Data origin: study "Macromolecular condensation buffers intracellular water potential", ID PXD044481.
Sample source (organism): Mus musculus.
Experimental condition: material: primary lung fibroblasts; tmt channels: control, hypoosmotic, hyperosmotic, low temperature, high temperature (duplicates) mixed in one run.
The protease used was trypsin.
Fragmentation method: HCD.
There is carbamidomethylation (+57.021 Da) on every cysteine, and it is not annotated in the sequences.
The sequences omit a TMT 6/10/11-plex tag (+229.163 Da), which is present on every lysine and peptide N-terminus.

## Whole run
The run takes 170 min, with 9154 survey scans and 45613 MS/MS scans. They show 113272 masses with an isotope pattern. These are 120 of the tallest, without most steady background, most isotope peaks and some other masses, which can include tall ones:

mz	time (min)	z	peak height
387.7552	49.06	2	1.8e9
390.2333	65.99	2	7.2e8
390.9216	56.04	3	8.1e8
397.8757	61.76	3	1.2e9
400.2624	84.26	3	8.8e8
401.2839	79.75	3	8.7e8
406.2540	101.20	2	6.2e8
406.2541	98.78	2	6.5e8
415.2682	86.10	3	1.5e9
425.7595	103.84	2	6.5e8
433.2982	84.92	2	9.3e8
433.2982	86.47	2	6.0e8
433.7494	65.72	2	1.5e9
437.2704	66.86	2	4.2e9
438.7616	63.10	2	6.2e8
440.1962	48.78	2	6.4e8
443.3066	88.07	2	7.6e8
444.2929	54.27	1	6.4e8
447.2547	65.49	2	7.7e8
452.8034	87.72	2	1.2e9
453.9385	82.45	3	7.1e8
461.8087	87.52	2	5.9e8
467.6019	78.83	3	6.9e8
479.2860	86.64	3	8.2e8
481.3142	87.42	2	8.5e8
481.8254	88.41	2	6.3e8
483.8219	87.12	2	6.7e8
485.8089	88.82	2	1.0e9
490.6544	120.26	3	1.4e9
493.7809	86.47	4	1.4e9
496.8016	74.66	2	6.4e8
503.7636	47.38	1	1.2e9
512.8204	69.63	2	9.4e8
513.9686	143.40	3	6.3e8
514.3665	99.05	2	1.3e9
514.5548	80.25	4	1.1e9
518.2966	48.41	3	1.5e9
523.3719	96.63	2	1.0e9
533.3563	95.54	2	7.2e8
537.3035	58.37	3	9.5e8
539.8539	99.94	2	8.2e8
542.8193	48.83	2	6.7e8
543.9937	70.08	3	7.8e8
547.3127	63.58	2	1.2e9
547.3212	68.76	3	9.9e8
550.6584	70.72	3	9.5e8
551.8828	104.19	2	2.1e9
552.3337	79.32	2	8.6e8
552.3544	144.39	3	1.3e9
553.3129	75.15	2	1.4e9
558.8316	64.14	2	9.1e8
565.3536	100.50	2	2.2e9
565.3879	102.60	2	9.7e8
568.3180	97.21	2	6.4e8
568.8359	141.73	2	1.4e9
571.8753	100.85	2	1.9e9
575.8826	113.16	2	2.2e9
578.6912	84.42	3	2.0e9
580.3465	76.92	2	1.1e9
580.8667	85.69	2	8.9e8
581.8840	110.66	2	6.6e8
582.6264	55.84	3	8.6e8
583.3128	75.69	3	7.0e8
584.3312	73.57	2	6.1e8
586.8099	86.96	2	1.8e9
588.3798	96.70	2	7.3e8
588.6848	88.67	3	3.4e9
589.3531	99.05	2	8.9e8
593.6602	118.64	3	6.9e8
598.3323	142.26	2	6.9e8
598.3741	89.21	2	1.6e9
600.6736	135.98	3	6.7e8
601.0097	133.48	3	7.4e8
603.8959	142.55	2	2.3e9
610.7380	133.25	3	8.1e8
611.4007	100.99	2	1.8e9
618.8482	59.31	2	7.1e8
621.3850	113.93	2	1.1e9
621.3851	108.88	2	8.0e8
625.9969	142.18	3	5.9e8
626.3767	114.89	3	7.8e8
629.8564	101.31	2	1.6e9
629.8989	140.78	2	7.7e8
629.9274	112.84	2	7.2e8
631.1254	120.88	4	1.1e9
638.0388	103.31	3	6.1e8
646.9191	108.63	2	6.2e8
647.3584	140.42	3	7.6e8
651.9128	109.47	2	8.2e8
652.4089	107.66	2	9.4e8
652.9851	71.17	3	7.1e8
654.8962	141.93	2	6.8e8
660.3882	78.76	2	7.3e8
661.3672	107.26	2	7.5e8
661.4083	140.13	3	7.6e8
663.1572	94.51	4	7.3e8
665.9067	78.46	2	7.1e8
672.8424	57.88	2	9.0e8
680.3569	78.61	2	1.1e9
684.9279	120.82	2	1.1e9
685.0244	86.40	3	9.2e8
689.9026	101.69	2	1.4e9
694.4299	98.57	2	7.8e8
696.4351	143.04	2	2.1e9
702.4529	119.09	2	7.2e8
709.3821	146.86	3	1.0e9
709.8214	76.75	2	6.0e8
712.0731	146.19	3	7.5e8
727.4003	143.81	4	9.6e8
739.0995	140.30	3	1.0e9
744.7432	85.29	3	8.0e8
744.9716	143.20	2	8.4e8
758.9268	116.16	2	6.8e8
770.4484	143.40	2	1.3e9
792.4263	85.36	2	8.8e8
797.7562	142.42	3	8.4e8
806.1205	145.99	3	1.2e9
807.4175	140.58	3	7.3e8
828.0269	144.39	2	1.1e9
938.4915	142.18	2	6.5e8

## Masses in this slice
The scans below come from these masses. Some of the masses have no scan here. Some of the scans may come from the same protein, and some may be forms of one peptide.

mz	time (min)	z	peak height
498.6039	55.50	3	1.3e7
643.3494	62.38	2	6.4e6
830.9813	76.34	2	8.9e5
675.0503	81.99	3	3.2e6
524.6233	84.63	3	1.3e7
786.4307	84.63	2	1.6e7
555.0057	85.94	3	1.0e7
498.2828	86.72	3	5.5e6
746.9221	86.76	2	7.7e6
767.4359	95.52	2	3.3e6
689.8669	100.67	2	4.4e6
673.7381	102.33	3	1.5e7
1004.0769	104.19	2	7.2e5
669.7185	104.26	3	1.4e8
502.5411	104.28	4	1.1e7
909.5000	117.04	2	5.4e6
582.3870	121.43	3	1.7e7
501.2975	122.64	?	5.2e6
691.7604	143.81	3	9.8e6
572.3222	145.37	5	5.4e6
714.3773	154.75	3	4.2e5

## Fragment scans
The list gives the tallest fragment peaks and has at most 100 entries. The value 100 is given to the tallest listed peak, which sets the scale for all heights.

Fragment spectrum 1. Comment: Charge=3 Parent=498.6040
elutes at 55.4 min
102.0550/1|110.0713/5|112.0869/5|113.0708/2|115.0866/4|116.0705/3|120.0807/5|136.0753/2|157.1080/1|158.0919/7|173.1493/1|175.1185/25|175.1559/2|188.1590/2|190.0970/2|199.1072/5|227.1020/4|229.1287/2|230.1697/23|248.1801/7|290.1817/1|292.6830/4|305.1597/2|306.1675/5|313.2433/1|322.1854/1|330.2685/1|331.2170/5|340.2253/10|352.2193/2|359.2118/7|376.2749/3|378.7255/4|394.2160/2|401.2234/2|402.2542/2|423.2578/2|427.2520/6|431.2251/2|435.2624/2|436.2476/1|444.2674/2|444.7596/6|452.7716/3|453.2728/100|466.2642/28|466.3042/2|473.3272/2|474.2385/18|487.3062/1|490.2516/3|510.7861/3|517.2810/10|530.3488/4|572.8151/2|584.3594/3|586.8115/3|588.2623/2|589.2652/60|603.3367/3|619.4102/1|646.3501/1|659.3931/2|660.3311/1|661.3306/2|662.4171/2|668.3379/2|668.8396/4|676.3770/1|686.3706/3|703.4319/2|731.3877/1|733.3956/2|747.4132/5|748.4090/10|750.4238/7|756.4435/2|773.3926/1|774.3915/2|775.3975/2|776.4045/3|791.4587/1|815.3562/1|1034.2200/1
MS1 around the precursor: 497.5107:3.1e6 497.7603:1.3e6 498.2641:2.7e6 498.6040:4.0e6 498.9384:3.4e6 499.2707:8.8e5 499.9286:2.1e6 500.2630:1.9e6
Labelled peaks: 175.1185 y1 | 322.1854 y2 | 340.2253 y3++ | 453.2728 y5++ | 510.7861 y6++ | 359.2118 b1 | 474.2385 b2 | 589.2652 b3 | 815.3562 b5 | 586.8115 b6++ | 157.1080 y1-H2O | 158.0919 y1-NH3 | 305.1597 y2-NH3 | 662.4171 y3-NH3 | 791.4587 y4-NH3 | 444.2674 y5-H2O++ | 444.7596 y5-NH3++ | 331.2170 a1 | 199.1072 int PE-CO | 227.1020 int PE | 487.3062 int EK | 584.3594 int PEK | 102.0550 Imm-E | 112.0869 Imm-R-NH3 | 120.0807 Imm-F | 230.1697 intact tag
Peptide matches:
- EDDPEKFR (confidence 0.99)

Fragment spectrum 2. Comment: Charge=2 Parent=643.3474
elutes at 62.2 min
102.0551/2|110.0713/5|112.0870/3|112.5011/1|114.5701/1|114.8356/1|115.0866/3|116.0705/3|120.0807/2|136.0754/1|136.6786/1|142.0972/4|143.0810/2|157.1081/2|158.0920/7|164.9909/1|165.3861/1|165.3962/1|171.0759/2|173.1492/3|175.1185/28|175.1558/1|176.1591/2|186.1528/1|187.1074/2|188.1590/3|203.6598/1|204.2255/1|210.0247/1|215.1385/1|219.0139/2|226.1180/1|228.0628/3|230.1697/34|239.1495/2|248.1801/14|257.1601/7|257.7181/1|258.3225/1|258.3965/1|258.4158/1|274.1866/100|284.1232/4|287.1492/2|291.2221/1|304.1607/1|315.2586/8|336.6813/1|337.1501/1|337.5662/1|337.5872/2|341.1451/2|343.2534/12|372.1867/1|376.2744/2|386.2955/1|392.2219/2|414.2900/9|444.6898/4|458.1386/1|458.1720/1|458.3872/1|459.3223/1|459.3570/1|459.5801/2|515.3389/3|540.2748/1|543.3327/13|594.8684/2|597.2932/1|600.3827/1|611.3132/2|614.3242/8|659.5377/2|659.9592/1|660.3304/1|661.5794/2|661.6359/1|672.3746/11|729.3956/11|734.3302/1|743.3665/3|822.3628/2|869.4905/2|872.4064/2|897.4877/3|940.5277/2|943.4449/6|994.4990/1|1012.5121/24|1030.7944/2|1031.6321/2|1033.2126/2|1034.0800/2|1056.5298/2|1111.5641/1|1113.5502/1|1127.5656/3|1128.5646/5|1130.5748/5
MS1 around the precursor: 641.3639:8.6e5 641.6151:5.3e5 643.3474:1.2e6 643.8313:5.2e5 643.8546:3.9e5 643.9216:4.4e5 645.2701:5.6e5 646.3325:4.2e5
Labelled peaks: 175.1185 y1 | 274.1866 y2 | 614.3242 y6 | 743.3665 y7 | 372.1867 y7++ | 872.4064 y8 | 943.4449 y9 | 343.2534 b1 | 414.2900 b2 | 543.3327 b3 | 672.3746 b4 | 729.3956 b5 | 897.4877 b7 | 1012.5121 b8 | 157.1081 y1-H2O | 158.0920 y1-NH3 | 257.1601 y2-NH3 | 540.2748 y5-NH3 | 597.2932 y6-NH3 | 994.4990 b8-H2O | 315.2586 a1 | 386.2955 a2 | 515.3389 a3 | 869.4905 a7 | 226.1180 int GPA | 284.1232 int EGP | 341.1451 int GPAD | 102.0551 Imm-E | 112.0870 Imm-R-NH3 | 230.1697 intact tag
Peptide matches:
- LAEEGPADVR (confidence 0.99)

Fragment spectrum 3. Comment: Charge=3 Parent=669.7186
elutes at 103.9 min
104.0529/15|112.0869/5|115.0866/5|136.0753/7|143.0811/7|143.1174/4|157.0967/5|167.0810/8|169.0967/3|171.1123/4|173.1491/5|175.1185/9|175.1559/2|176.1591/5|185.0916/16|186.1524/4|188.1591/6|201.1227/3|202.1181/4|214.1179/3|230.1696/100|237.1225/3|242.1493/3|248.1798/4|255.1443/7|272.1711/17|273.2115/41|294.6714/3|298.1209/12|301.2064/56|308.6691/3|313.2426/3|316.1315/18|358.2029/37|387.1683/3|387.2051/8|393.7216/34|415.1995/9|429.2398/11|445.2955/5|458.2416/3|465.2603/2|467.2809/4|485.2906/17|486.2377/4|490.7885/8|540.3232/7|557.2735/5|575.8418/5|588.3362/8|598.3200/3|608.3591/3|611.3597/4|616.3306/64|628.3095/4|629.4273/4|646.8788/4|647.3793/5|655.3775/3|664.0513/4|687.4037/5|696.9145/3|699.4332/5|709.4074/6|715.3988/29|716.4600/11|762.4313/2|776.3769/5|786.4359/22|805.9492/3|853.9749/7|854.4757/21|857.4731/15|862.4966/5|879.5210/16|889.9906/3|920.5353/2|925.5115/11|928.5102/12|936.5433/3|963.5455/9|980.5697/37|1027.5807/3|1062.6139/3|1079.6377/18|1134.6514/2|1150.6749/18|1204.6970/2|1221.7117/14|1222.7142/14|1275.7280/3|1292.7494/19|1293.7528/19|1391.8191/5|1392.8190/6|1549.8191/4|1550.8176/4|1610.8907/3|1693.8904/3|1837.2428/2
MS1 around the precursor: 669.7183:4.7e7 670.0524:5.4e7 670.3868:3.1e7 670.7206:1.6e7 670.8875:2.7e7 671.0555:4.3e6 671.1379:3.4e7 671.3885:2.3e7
Labelled peaks: 175.1185 y1 | 272.1711 y2 | 629.4273 y3 | 716.4600 y4 | 879.5210 y5 | 980.5697 y6 | 490.7885 y6++ | 1079.6377 y7 | 540.3232 y7++ | 1150.6749 y8 | 575.8418 y8++ | 1221.7117 y9 | 611.3597 y9++ | 1292.7494 y10 | 646.8788 y10++ | 1391.8191 y11 | 853.9749 y14++ | 301.2064 b1 | 485.2906 b3 | 616.3306 b4 | 715.3988 b5 | 786.4359 b6 | 857.4731 b7 | 928.5102 b8 | 1027.5807 b9 | 255.1443 y2-NH3 | 699.4332 y4-NH3 | 862.4966 y5-NH3 | 963.5455 y6-NH3 | 1062.6139 y7-NH3 | 1275.7280 y10-NH3 | 687.4037 y11-H2O++ | 467.2809 b3-H2O | 598.3200 b4-H2O | 273.2115 a1 | 588.3362 a4 | 115.0866 int AA-CO | 143.0811 int AA | 143.1174 int VA-CO | 157.0967 int PS-CO | 167.0810 int PS-H2O | 171.1123 int VA | 185.0916 int PS | 201.1227 int VT | 214.1179 int AAA | 242.1493 int VAA | 298.1209 int PSM-H2O | 316.1315 int PSM | 415.1995 int PSMV | 445.2955 int SK | 486.2377 int PSMVA | 557.2735 int PSMVAA | 608.3591 int YSK | 709.4074 int TYSK | 104.0529 Imm-M | 112.0869 Imm-R-NH3 | 136.0753 Imm-Y | 230.1696 intact tag | 647.3793 y10++ isotope | 1222.7142 y9 isotope | 1293.7528 y10 isotope | 1392.8190 y11 isotope
Peptide matches:
- APSMVAAAVTYSKPR (confidence 0.99)

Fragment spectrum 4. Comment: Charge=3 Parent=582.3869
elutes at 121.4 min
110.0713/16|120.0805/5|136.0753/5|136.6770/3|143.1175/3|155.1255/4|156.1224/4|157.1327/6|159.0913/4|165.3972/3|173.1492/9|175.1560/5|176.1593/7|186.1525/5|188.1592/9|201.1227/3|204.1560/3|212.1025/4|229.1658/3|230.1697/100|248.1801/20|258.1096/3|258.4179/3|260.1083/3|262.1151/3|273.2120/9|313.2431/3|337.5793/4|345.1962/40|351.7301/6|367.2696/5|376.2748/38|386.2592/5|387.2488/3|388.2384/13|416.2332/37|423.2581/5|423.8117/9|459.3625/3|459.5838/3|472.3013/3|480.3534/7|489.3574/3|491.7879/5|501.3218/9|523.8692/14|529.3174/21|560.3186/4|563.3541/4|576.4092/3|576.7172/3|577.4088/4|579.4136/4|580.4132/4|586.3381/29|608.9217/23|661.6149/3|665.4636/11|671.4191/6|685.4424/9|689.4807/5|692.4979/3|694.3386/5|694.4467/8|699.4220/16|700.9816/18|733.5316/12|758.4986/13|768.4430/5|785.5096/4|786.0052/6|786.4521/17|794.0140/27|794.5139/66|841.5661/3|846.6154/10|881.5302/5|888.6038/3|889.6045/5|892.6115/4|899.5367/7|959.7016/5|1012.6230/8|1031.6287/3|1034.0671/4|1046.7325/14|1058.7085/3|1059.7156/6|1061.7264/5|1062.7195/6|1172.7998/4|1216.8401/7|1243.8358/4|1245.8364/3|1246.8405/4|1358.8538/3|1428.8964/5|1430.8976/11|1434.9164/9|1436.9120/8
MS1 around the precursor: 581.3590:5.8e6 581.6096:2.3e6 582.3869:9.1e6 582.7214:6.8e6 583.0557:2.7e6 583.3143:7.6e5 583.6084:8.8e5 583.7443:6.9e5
Labelled peaks: 376.2748 y1 | 733.5316 y2 | 367.2696 y2++ | 846.6154 y3 | 423.8117 y3++ | 959.7016 y4 | 480.3534 y4++ | 1046.7325 y5 | 523.8692 y5++ | 580.4132 y6++ | 1216.8401 y7 | 608.9217 y7++ | 665.4636 y8++ | 700.9816 y9++ | 345.1962 b1 | 416.2332 b2 | 529.3174 b3 | 586.3381 b4 | 699.4220 b5 | 786.4521 b6 | 899.5367 b7 | 1012.6230 b8 | 685.4424 b9++ | 768.4430 b6-H2O | 881.5302 b7-H2O | 388.2384 a2 | 501.3218 a3 | 576.7172 p-NH3+++ | 201.1227 int IS | 230.1697 intact tag
Peptide matches:
- DAIGISLLKK (confidence 0.99)

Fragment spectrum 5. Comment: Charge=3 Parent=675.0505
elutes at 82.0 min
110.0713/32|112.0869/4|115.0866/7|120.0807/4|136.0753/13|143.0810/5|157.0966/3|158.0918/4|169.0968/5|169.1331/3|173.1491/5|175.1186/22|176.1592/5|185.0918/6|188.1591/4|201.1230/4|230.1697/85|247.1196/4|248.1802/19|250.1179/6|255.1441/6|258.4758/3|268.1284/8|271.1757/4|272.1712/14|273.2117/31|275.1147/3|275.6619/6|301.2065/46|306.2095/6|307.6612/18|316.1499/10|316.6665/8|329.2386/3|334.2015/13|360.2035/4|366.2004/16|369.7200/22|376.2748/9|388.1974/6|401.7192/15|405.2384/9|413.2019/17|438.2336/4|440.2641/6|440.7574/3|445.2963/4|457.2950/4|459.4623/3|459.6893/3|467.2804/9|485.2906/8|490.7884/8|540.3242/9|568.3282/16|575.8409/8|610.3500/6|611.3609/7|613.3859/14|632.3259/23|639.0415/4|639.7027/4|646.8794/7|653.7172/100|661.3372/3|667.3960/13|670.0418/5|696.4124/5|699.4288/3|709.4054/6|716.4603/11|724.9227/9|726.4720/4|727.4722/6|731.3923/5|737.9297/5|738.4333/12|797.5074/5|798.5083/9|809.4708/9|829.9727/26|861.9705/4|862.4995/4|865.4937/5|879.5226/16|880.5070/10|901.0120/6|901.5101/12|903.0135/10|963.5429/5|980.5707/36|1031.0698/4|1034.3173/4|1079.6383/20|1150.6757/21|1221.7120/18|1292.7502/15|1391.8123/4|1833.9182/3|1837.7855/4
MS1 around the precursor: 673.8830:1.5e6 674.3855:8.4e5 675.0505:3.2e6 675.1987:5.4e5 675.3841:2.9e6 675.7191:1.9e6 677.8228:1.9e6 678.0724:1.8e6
Relative to scan 3, the neutral mass is about 16.00 Da heavier. Recurring here: that scan's y7++, y8, y8++, y9, y9++, y10, y10++ and y11. Shifted by that mass, divided by the ion's charge: scan 3's b4 to 632.3259, b5 to 731.3923, y14++ to 861.9705.
Labelled peaks: 175.1186 y1 | 272.1712 y2 | 716.4603 y4 | 879.5226 y5 | 440.2641 y5++ | 980.5707 y6 | 490.7884 y6++ | 1079.6383 y7 | 540.3242 y7++ | 1150.6757 y8 | 575.8409 y8++ | 1221.7120 y9 | 611.3609 y9++ | 1292.7502 y10 | 646.8794 y10++ | 1391.8123 y11 | 696.4124 y11++ | 861.9705 y14++ | 301.2065 b1 | 485.2906 b3 | 632.3259 b4 | 731.3923 b5 | 158.0918 y1-NH3 | 255.1441 y2-NH3 | 699.4288 y4-NH3 | 862.4995 y5-NH3 | 963.5429 y6-NH3 | 829.9727 y14-CH4SO++ | 467.2804 b3-H2O | 568.3282 b4-CH4SO | 667.3960 b5-CH4SO | 738.4333 b6-CH4SO | 809.4708 b7-CH4SO | 880.5070 b8-CH4SO | 273.2117 a1 | 457.2950 a3 | 653.7172 p-CH4SO+++ | 709.4054 int TYSK | 112.0869 Imm-R-NH3 | 136.0753 Imm-Y | 230.1697 intact tag
Peptide matches:
- APSM[Oxidation]VAAAVTYSKPR (confidence 0.99)
Another precursor seems to contribute: VVANLAHPPAE [z=2] - 316.1499 y3 | 413.2019 y4 | 613.3859 b4 | 726.4720 b5 | 797.5074 b6

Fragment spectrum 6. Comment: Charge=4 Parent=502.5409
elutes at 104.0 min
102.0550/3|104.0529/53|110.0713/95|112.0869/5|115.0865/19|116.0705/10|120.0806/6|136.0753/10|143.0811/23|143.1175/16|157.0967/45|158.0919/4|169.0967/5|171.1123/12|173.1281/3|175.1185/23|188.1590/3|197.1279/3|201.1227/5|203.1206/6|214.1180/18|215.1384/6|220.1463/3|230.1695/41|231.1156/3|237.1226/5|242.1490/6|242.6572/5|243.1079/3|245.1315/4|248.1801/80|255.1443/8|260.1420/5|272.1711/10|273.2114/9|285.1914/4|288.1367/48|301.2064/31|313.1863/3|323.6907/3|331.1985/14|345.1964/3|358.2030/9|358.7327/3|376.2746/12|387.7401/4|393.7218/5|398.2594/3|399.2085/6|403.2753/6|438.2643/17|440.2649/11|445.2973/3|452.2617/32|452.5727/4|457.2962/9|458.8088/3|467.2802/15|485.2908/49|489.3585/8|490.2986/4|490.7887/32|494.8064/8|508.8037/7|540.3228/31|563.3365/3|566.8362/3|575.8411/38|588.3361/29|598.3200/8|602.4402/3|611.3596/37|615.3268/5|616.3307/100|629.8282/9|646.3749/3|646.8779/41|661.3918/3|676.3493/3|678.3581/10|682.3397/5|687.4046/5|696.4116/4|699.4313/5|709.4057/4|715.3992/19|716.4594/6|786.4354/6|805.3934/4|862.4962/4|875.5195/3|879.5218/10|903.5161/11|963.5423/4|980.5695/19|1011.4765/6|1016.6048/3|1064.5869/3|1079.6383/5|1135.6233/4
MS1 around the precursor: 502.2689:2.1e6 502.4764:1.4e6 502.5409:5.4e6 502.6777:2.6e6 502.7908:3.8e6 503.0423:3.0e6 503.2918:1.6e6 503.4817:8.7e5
The same neutral mass as scan 3, in a different charge state and at about the same time. The peaks in common include scan 3's y5, y6, y6++, y7, y7++, y8++, y9++ and y10++.
Labelled peaks: 175.1185 y1 | 272.1711 y2 | 716.4594 y4 | 358.7327 y4++ | 879.5218 y5 | 440.2649 y5++ | 980.5695 y6 | 490.7887 y6++ | 1079.6383 y7 | 540.3228 y7++ | 575.8411 y8++ | 611.3596 y9++ | 646.8779 y10++ | 696.4116 y11++ | 301.2064 b1 | 398.2594 b2 | 485.2908 b3 | 616.3307 b4 | 715.3992 b5 | 786.4354 b6 | 158.0919 y1-NH3 | 255.1443 y2-NH3 | 699.4313 y4-NH3 | 862.4962 y5-NH3 | 963.5423 y6-NH3 | 566.8362 y8-H2O++ | 687.4046 y11-H2O++ | 467.2802 b3-H2O | 598.3200 b4-H2O | 273.2114 a1 | 457.2962 a3 | 588.3361 a4 | 115.0865 int AA-CO | 143.0811 int AA | 143.1175 int VA-CO | 171.1123 int VA | 173.1281 int VT-CO | 201.1227 int VT | 203.1206 int MV-CO | 214.1180 int AAA | 231.1156 int MV | 242.1490 int VAA | 313.1863 int VAAA | 445.2973 int SK | 709.4057 int TYSK | 104.0529 Imm-M | 112.0869 Imm-R-NH3 | 136.0753 Imm-Y | 230.1695 intact tag
Peptide matches:
- APSMVAAAVTYSKPR (confidence 0.99)

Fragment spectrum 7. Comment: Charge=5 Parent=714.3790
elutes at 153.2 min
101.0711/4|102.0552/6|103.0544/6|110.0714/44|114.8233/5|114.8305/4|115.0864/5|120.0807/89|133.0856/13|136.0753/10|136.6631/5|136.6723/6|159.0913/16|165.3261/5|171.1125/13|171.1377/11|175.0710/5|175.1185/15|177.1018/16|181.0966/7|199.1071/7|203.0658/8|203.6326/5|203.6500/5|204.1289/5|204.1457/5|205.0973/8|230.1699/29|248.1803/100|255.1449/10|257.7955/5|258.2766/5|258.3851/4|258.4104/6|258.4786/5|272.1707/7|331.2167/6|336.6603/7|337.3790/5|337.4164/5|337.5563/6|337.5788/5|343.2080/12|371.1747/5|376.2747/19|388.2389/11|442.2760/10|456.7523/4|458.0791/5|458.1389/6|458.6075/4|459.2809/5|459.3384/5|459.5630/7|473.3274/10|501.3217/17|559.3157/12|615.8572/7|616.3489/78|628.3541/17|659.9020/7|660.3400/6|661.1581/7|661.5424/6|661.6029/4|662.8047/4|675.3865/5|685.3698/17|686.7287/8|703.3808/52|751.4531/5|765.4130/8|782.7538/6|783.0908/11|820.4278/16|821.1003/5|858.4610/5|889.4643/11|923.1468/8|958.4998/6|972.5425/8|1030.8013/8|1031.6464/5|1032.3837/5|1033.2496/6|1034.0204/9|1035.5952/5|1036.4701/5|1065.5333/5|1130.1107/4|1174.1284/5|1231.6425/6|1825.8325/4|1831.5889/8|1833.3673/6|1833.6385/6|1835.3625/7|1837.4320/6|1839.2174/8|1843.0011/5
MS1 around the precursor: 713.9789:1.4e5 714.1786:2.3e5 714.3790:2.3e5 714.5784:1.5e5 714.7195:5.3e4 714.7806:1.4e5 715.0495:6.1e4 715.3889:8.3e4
Labelled peaks: none
Peptide matches: none found

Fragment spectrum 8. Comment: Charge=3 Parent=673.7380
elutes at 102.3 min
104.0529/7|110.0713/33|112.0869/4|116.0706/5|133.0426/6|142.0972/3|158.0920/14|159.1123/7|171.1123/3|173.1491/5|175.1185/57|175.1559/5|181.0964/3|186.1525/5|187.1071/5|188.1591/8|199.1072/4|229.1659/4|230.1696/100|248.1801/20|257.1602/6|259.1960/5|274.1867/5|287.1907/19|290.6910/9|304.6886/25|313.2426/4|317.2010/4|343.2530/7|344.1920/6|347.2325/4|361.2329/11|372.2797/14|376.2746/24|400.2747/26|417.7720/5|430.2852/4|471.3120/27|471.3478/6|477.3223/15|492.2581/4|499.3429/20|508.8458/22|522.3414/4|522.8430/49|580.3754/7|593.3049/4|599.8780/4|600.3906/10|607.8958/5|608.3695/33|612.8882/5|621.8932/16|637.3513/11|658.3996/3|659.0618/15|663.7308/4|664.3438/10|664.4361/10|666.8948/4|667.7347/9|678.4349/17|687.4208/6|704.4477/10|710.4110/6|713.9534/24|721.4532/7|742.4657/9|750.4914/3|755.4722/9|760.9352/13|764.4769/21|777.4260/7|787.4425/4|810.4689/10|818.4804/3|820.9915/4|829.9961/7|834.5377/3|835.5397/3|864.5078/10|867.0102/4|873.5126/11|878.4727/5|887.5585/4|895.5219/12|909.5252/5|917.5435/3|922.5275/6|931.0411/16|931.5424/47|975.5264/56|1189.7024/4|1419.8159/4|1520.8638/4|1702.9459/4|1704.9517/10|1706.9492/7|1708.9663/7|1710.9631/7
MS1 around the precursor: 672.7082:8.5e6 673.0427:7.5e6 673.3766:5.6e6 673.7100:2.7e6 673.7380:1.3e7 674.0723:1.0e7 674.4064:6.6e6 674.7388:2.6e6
Labelled peaks: 175.1185 y1 | 274.1867 y2 | 492.2581 y4 | 593.3049 y5 | 664.3438 y6 | 777.4260 y7 | 878.4727 y8 | 975.5264 y9 | 666.8948 y10++ | 1419.8159 y11 | 710.4110 y11++ | 1520.8638 y12 | 760.9352 y12++ | 810.4689 y13++ | 867.0102 y14++ | 287.1907 b1 | 400.2747 b2 | 499.3429 b3 | 600.3906 b4 | 687.4208 b5 | 522.8430 b6++ | 621.8932 b8++ | 678.4349 b9++ | 713.9534 b10++ | 764.4769 b11++ | 829.9961 b12++ | 873.5126 b13++ | 158.0920 y1-NH3 | 257.1602 y2-NH3 | 344.1920 y3-NH3 | 612.8882 b8-H2O++ | 755.4722 b11-H2O++ | 820.9915 b12-H2O++ | 864.5078 b13-H2O++ | 259.1960 a1 | 372.2797 a2 | 471.3478 a3 | 667.7347 p-H2O+++ | 159.1123 int SV-CO | 171.1123 int PT-CO | 181.0964 int PT-H2O | 187.1071 int SV | 199.1072 int PT | 104.0529 Imm-M | 112.0869 Imm-R-NH3 | 230.1696 intact tag
Peptide matches:
- GLVTSKPTLATMSVR (confidence 0.99)
Another precursor seems to contribute: IQHILCTGNLCTK [z=3] - 376.2746 y1 | 471.3120 b2 | 477.3223 y2 | 608.3695 b3 | 637.3513 y3 | 721.4532 b4 | 834.5377 b5

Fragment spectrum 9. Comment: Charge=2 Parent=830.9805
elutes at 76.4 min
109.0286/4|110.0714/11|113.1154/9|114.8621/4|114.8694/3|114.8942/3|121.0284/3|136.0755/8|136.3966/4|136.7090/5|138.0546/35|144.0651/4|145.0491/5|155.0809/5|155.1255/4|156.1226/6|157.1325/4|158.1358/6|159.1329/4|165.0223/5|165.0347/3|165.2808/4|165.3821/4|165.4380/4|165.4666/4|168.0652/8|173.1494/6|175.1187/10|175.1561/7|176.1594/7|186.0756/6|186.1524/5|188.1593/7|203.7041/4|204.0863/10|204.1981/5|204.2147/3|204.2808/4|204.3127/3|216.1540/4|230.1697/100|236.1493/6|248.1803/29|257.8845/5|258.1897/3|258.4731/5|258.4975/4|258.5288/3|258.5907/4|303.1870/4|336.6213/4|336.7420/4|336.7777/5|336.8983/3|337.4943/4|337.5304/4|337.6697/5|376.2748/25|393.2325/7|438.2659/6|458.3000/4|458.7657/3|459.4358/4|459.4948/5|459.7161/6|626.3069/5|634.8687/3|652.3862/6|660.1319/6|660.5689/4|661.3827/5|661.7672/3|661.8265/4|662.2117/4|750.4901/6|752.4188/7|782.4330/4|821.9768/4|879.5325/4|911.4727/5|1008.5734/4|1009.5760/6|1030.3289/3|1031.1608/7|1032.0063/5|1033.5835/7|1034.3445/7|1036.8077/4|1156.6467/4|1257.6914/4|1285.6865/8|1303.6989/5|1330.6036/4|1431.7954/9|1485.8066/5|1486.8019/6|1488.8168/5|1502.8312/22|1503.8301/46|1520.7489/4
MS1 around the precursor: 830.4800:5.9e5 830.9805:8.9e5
Labelled peaks: 376.2748 y1 | 782.4330 y4 | 911.4727 y5 | 634.8687 y6++ | 393.2325 b1 | 750.4901 b2 | 879.5325 b3 | 1156.6467 b5 | 1285.6865 b6 | 1257.6914 a6 | 821.9768 p-H2O++ | 136.0755 Imm-Y | 230.1697 intact tag
Peptide matches:
- YKENYEK (confidence 0.90)

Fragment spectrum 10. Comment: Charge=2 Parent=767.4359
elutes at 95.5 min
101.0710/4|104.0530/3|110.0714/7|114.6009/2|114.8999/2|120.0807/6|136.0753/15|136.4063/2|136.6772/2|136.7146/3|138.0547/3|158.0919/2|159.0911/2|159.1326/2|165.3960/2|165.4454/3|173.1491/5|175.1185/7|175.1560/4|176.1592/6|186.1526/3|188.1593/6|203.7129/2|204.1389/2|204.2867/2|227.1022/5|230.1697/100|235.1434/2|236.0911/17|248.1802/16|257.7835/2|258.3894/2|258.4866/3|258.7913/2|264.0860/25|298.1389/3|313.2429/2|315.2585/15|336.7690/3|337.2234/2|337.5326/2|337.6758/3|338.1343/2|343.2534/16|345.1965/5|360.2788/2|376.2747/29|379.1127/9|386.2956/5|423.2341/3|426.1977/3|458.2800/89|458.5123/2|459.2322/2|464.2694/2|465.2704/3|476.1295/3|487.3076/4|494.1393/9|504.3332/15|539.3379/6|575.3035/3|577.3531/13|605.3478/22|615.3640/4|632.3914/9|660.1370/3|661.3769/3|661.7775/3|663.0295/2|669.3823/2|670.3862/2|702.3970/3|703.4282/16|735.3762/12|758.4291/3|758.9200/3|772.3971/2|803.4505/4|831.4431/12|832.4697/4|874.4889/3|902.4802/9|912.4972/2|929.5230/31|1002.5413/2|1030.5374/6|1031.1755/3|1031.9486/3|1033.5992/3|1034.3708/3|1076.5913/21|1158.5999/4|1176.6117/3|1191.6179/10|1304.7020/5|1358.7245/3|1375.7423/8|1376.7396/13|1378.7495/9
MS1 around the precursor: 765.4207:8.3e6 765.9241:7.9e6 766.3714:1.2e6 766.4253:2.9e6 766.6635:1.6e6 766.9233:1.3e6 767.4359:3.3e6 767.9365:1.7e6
Labelled peaks: 376.2747 y1 | 504.3332 y2 | 632.3914 y3 | 703.4282 y4 | 832.4697 y5 | 929.5230 y6 | 1076.5913 y7 | 1191.6179 y8 | 343.2534 b1 | 458.2800 b2 | 605.3478 b3 | 702.3970 b4 | 831.4431 b5 | 902.4802 b6 | 1030.5374 b7 | 1158.5999 b8 | 487.3076 y2-NH3 | 615.3640 y3-NH3 | 912.4972 y6-NH3 | 315.2585 a1 | 577.3531 a3 | 803.4505 a5 | 874.4889 a6 | 1002.5413 a7 | 758.4291 p-H2O++ | 758.9200 p-NH3++ | 227.1022 int PE | 298.1389 int PEA | 426.1977 int PEAQ | 101.0710 Imm-Q | 120.0807 Imm-F | 230.1697 intact tag
Peptide matches:
- LDFPEAQQK (confidence 0.99)

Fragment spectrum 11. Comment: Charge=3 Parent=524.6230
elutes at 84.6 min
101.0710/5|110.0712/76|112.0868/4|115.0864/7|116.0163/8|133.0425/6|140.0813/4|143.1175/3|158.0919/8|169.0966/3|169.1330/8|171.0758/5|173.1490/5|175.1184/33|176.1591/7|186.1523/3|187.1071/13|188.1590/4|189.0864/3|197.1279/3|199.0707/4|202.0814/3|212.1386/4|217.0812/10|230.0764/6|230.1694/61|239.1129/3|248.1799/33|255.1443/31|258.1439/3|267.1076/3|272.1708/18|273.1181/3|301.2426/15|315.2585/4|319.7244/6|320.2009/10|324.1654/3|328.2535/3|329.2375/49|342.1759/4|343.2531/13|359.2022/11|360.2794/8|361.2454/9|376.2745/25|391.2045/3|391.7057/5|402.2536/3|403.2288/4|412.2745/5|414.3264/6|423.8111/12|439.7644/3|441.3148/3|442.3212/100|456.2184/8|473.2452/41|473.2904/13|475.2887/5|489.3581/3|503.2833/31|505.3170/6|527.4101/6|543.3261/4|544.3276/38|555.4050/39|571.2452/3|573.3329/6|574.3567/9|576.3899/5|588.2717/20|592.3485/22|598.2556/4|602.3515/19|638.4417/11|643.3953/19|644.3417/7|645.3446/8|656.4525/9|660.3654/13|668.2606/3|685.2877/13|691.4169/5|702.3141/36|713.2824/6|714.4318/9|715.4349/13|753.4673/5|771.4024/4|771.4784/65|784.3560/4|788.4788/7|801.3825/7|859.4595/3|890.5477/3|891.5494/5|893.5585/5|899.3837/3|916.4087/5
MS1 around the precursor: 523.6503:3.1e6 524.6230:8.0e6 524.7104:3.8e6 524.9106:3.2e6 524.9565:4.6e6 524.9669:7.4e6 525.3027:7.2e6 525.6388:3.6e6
Labelled peaks: 175.1184 y1 | 272.1708 y2 | 359.2022 y3 | 473.2452 y4 | 588.2717 y5 | 702.3141 y6 | 801.3825 y7 | 916.4087 y8 | 329.2375 b1 | 442.3212 b2 | 555.4050 b3 | 656.4525 b4 | 771.4784 b5 | 158.0919 y1-NH3 | 255.1443 y2-NH3 | 342.1759 y3-NH3 | 456.2184 y4-NH3 | 571.2452 y5-NH3 | 685.2877 y6-NH3 | 784.3560 y7-NH3 | 899.3837 y8-NH3 | 638.4417 b4-H2O | 753.4673 b5-H2O | 301.2426 a1 | 414.3264 a2 | 527.4101 a3 | 189.0864 int TD-CO | 199.0707 int TD-H2O | 202.0814 int NS | 217.0812 int TD | 230.0764 int ND | 112.0868 Imm-R-NH3 | 230.1694 intact tag
Peptide matches:
- VLITDVNDNSPR (confidence 0.99)
Another precursor seems to contribute: TAAAVAAQSGILDR [z=3] - 402.2536 b2 | 403.2288 y3 | 473.2904 b3 | 544.3276 b4 | 573.3329 y5 | 643.3953 b5 | 660.3654 y6 | 714.4318 b6 | 859.4595 y8

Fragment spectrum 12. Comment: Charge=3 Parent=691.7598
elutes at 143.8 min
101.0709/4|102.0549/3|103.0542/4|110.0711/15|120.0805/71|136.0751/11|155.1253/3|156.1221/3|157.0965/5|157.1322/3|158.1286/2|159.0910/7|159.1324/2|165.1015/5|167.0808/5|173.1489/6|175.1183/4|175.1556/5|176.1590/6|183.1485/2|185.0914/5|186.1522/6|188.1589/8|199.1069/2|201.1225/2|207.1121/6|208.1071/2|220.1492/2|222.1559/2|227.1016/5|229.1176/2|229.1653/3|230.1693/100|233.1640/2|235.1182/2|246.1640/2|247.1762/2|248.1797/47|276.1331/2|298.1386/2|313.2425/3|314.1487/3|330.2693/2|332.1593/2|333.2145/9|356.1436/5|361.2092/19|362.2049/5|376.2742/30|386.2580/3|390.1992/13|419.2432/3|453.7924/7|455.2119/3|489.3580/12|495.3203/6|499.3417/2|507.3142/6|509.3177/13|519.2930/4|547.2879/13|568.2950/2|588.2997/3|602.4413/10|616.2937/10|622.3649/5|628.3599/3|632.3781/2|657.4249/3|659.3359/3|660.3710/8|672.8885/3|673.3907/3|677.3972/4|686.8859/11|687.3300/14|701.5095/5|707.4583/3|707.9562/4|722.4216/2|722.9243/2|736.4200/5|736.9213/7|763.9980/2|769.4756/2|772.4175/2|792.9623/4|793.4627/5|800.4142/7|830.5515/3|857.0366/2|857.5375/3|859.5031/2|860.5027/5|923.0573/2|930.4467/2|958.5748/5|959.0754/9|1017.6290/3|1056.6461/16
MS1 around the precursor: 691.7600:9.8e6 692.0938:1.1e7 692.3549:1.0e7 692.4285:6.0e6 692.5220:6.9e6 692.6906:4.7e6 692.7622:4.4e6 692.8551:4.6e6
Labelled peaks: 376.2742 y1 | 489.3580 y2 | 602.4413 y3 | 701.5095 y4 | 830.5515 y5 | 1056.6461 y7 | 707.4583 y8++ | 763.9980 y9++ | 857.0366 y10++ | 361.2092 b1 | 547.2879 b2 | 660.3710 b3 | 1017.6290 b4 | 509.3177 b4++ | 622.3649 b6++ | 686.8859 b7++ | 736.4200 b8++ | 792.9623 b9++ | 333.2145 a1 | 519.2930 a2 | 632.3781 a3 | 356.1436 int PEE | 455.2119 int PEEV | 568.2950 int PEEVL | 657.4249 int WLK | 102.0549 Imm-E | 159.0910 Imm-W | 230.1693 intact tag | 707.9562 y8++ isotope | 736.9213 b8++ isotope | 793.4627 b9++ isotope | 857.5375 y10++ isotope
Peptide matches:
- MWLKPEEVLLK (confidence 0.99)

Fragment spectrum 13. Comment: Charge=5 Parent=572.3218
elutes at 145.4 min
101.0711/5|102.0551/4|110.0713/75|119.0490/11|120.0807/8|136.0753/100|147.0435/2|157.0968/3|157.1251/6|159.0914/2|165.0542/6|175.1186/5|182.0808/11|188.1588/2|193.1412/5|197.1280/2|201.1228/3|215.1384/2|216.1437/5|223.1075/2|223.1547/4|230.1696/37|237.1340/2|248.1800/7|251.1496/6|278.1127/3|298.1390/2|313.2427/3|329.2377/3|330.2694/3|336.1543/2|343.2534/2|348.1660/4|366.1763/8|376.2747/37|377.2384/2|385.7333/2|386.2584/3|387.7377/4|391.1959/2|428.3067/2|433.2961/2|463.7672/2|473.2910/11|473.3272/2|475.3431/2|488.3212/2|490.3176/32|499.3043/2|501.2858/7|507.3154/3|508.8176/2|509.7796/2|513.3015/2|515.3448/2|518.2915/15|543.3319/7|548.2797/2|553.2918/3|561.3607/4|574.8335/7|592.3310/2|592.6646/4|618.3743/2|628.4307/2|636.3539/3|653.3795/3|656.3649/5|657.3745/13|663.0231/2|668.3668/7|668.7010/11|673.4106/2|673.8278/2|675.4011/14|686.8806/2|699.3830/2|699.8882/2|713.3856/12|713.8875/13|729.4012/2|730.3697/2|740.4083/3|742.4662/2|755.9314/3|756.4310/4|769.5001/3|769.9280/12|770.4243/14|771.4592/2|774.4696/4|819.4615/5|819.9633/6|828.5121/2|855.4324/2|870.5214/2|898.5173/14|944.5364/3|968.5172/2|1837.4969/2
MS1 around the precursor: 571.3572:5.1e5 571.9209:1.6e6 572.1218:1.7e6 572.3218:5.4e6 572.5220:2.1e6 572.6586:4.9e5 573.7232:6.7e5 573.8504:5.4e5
Labelled peaks: 376.2747 y1 | 490.3176 y2 | 653.3795 y3 | 740.4083 y4 | 968.5172 y6 | 329.2377 b1 | 428.3067 b2 | 543.3319 b3 | 657.3745 b4 | 898.5173 b6 | 518.2915 b7++ | 574.8335 b8++ | 656.3649 b9++ | 713.3856 b10++ | 769.9280 b11++ | 819.4615 b12++ | 592.3310 b13+++ | 944.5364 b14++ | 668.3668 b15+++ | 473.2910 y2-NH3 | 636.3539 y3-NH3 | 509.7796 b7-NH3++ | 870.5214 a6 | 201.1228 int LS | 223.1547 int HL-CO | 237.1340 int VH | 251.1496 int HL | 278.1127 int YN | 366.1763 int HLD | 391.1959 int LYN | 101.0711 Imm-Q | 110.0713 Imm-H | 136.0753 Imm-Y | 230.1696 intact tag | 592.6646 b13+++ isotope | 668.7010 b15+++ isotope | 713.8875 b10++ isotope | 770.4243 b11++ isotope | 819.9633 b12++ isotope
Peptide matches:
- VVDNLQHLYNLVHLDLSYNK with an M+2 precursor (confidence 0.99)

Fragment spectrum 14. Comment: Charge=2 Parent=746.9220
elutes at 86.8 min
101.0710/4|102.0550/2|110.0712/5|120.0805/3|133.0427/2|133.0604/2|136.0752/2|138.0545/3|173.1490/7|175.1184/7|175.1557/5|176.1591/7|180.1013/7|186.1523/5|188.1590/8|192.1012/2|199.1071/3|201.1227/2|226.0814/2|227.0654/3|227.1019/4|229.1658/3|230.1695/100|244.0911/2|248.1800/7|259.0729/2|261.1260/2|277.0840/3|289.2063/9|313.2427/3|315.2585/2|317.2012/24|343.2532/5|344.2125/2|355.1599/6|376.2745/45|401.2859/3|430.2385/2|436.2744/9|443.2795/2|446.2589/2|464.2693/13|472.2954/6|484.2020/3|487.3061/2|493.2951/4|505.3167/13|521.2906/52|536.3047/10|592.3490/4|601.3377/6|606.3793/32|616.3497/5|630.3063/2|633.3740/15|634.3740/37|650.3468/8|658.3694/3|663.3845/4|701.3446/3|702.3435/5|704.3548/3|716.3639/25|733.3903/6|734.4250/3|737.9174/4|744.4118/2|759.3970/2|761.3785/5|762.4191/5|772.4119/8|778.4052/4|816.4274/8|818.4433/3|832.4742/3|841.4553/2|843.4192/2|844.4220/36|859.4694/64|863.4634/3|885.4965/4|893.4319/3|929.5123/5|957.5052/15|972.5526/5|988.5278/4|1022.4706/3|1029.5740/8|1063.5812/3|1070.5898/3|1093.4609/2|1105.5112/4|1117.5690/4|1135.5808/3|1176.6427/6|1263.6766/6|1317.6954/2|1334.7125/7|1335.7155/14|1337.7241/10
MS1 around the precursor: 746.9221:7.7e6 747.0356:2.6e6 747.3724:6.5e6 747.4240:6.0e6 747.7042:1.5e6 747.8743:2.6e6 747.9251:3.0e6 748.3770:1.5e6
Labelled peaks: 376.2745 y1 | 505.3167 y2 | 633.3740 y3 | 762.4191 y4 | 859.4694 y5 | 430.2385 y5++ | 972.5526 y6 | 1029.5740 y7 | 1176.6427 y8 | 317.2012 b1 | 464.2693 b2 | 521.2906 b3 | 634.3740 b4 | 988.5278 b7 | 1117.5690 b8 | 487.3061 y2-H2O | 616.3497 y3-NH3 | 744.4118 y4-H2O | 841.4553 y5-H2O | 446.2589 b2-H2O | 289.2063 a1 | 436.2744 a2 | 493.2951 a3 | 606.3793 a4 | 737.9174 p-H2O++ | 199.1071 int PE-CO | 227.1019 int PE | 355.1599 int PEQ | 484.2020 int PEQE | 101.0710 Imm-Q | 102.0550 Imm-E | 120.0805 Imm-F | 230.1695 intact tag
Peptide matches:
- SFGLPEQEK (confidence 0.99)

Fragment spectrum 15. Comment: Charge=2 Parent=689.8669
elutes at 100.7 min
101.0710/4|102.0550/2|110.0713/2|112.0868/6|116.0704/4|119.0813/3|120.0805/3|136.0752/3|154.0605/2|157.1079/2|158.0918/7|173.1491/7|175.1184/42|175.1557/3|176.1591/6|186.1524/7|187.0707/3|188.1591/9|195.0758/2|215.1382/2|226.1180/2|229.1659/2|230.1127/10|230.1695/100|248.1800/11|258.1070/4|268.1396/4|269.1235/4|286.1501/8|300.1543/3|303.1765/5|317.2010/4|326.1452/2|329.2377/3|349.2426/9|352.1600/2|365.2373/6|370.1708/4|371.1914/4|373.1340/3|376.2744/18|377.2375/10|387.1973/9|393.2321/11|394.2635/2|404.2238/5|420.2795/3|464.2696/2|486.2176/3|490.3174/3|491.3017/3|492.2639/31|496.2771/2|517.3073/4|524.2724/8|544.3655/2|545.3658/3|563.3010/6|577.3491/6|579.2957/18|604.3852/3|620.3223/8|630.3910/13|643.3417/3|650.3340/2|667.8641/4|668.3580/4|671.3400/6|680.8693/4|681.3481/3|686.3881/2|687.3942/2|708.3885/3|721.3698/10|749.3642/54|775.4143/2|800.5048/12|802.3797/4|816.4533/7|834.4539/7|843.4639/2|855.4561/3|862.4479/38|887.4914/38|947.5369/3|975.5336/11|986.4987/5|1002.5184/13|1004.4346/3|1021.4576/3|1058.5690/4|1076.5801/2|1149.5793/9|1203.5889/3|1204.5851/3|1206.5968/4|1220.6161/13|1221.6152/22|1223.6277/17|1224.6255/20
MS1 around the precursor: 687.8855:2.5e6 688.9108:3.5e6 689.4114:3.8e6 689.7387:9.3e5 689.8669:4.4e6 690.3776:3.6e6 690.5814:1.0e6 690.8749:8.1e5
Labelled peaks: 376.2744 y1 | 490.3174 y2 | 577.3491 y3 | 708.3885 y4 | 855.4561 y5 | 986.4987 y6 | 393.2321 b1 | 524.2724 b2 | 671.3400 b3 | 802.3797 b4 | 365.2373 a1 | 496.2771 a2 | 643.3417 a3 | 681.3481 p-NH3++ | 120.0805 Imm-F | 136.0752 Imm-Y | 230.1695 intact tag
Peptide matches:
- YMFMSNK (confidence 0.90)
Another precursor seems to contribute: FDAGELITQR [z=2] - 175.1184 y1 | 303.1765 y2 | 404.2238 y3 | 492.2639 b2 | 517.3073 y4 | 563.3010 b3 | 620.3223 b4 | 630.3910 y5 | 749.3642 b5 | 816.4533 y7 | 862.4479 b6 | 887.4914 y8 | 975.5336 b7 | 1002.5184 y9 | 1076.5801 b8

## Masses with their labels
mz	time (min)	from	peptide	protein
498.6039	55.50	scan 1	EDDPEKFR	Tbc1d8b
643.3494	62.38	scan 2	LAEEGPADVR	Pcdh7
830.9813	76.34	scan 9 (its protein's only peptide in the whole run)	YKENYEK	Neb (rests on one peptide)
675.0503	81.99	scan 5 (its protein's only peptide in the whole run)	APSM[Oxidation]VAAAVTYSKPR	Atp5mg (rests on one peptide)
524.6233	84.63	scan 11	VLITDVNDNSPR	Pcdh7
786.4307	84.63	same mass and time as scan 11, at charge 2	VLITDVNDNSPR	Pcdh7
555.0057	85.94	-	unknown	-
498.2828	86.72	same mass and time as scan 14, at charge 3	SFGLPEQEK	Tbc1d8b
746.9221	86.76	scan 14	SFGLPEQEK	Tbc1d8b
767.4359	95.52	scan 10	LDFPEAQQK	Znf638
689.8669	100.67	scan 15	YMFMSNK	Znf638
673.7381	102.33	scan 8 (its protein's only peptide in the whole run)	GLVTSKPTLATMSVR	Nisch (rests on one peptide)
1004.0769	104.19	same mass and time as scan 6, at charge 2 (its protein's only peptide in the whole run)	APSMVAAAVTYSKPR	Atp5mg (rests on one peptide)
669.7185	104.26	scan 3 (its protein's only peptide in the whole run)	APSMVAAAVTYSKPR	Atp5mg (rests on one peptide)
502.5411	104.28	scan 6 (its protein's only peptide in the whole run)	APSMVAAAVTYSKPR	Atp5mg (rests on one peptide)
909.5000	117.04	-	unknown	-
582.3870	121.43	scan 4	DAIGISLLKK	Cmas
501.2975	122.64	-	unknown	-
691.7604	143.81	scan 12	MWLKPEEVLLK	Tbc1d8b (or a close relative)
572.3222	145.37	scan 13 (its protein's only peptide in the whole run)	VVDNLQHLYNLVHLDLSYNK with an M+2 precursor	Nisch (rests on one peptide)
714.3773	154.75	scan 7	unknown	-

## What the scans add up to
- Scans 1, 12 and 14: 3 peptides of TBC1 domain family member 8B (Tbc1d8b, A3KGB4). These scans cover residues 1-11, 134-141 and 150-158 of its 1114 residues. 1 of the peptides could also come from a close relative.
- Scans 2 and 11: 2 peptides of Protocadherin 7 (Pcdh7, A0A0A6YY83). These scans cover residues 38-47 and 296-307 of its 1255 residues.
- Scans 8 and 13: 2 peptides of Nischarin (Nisch, Q80TM9). These scans cover residues 235-249 and 326-345 of its 1593 residues.
- Scans 10 and 15: 2 peptides of Zinc finger protein 638 (Znf638, Q61464). These scans cover residues 87-95 and 1034-1040 of its 1960 residues.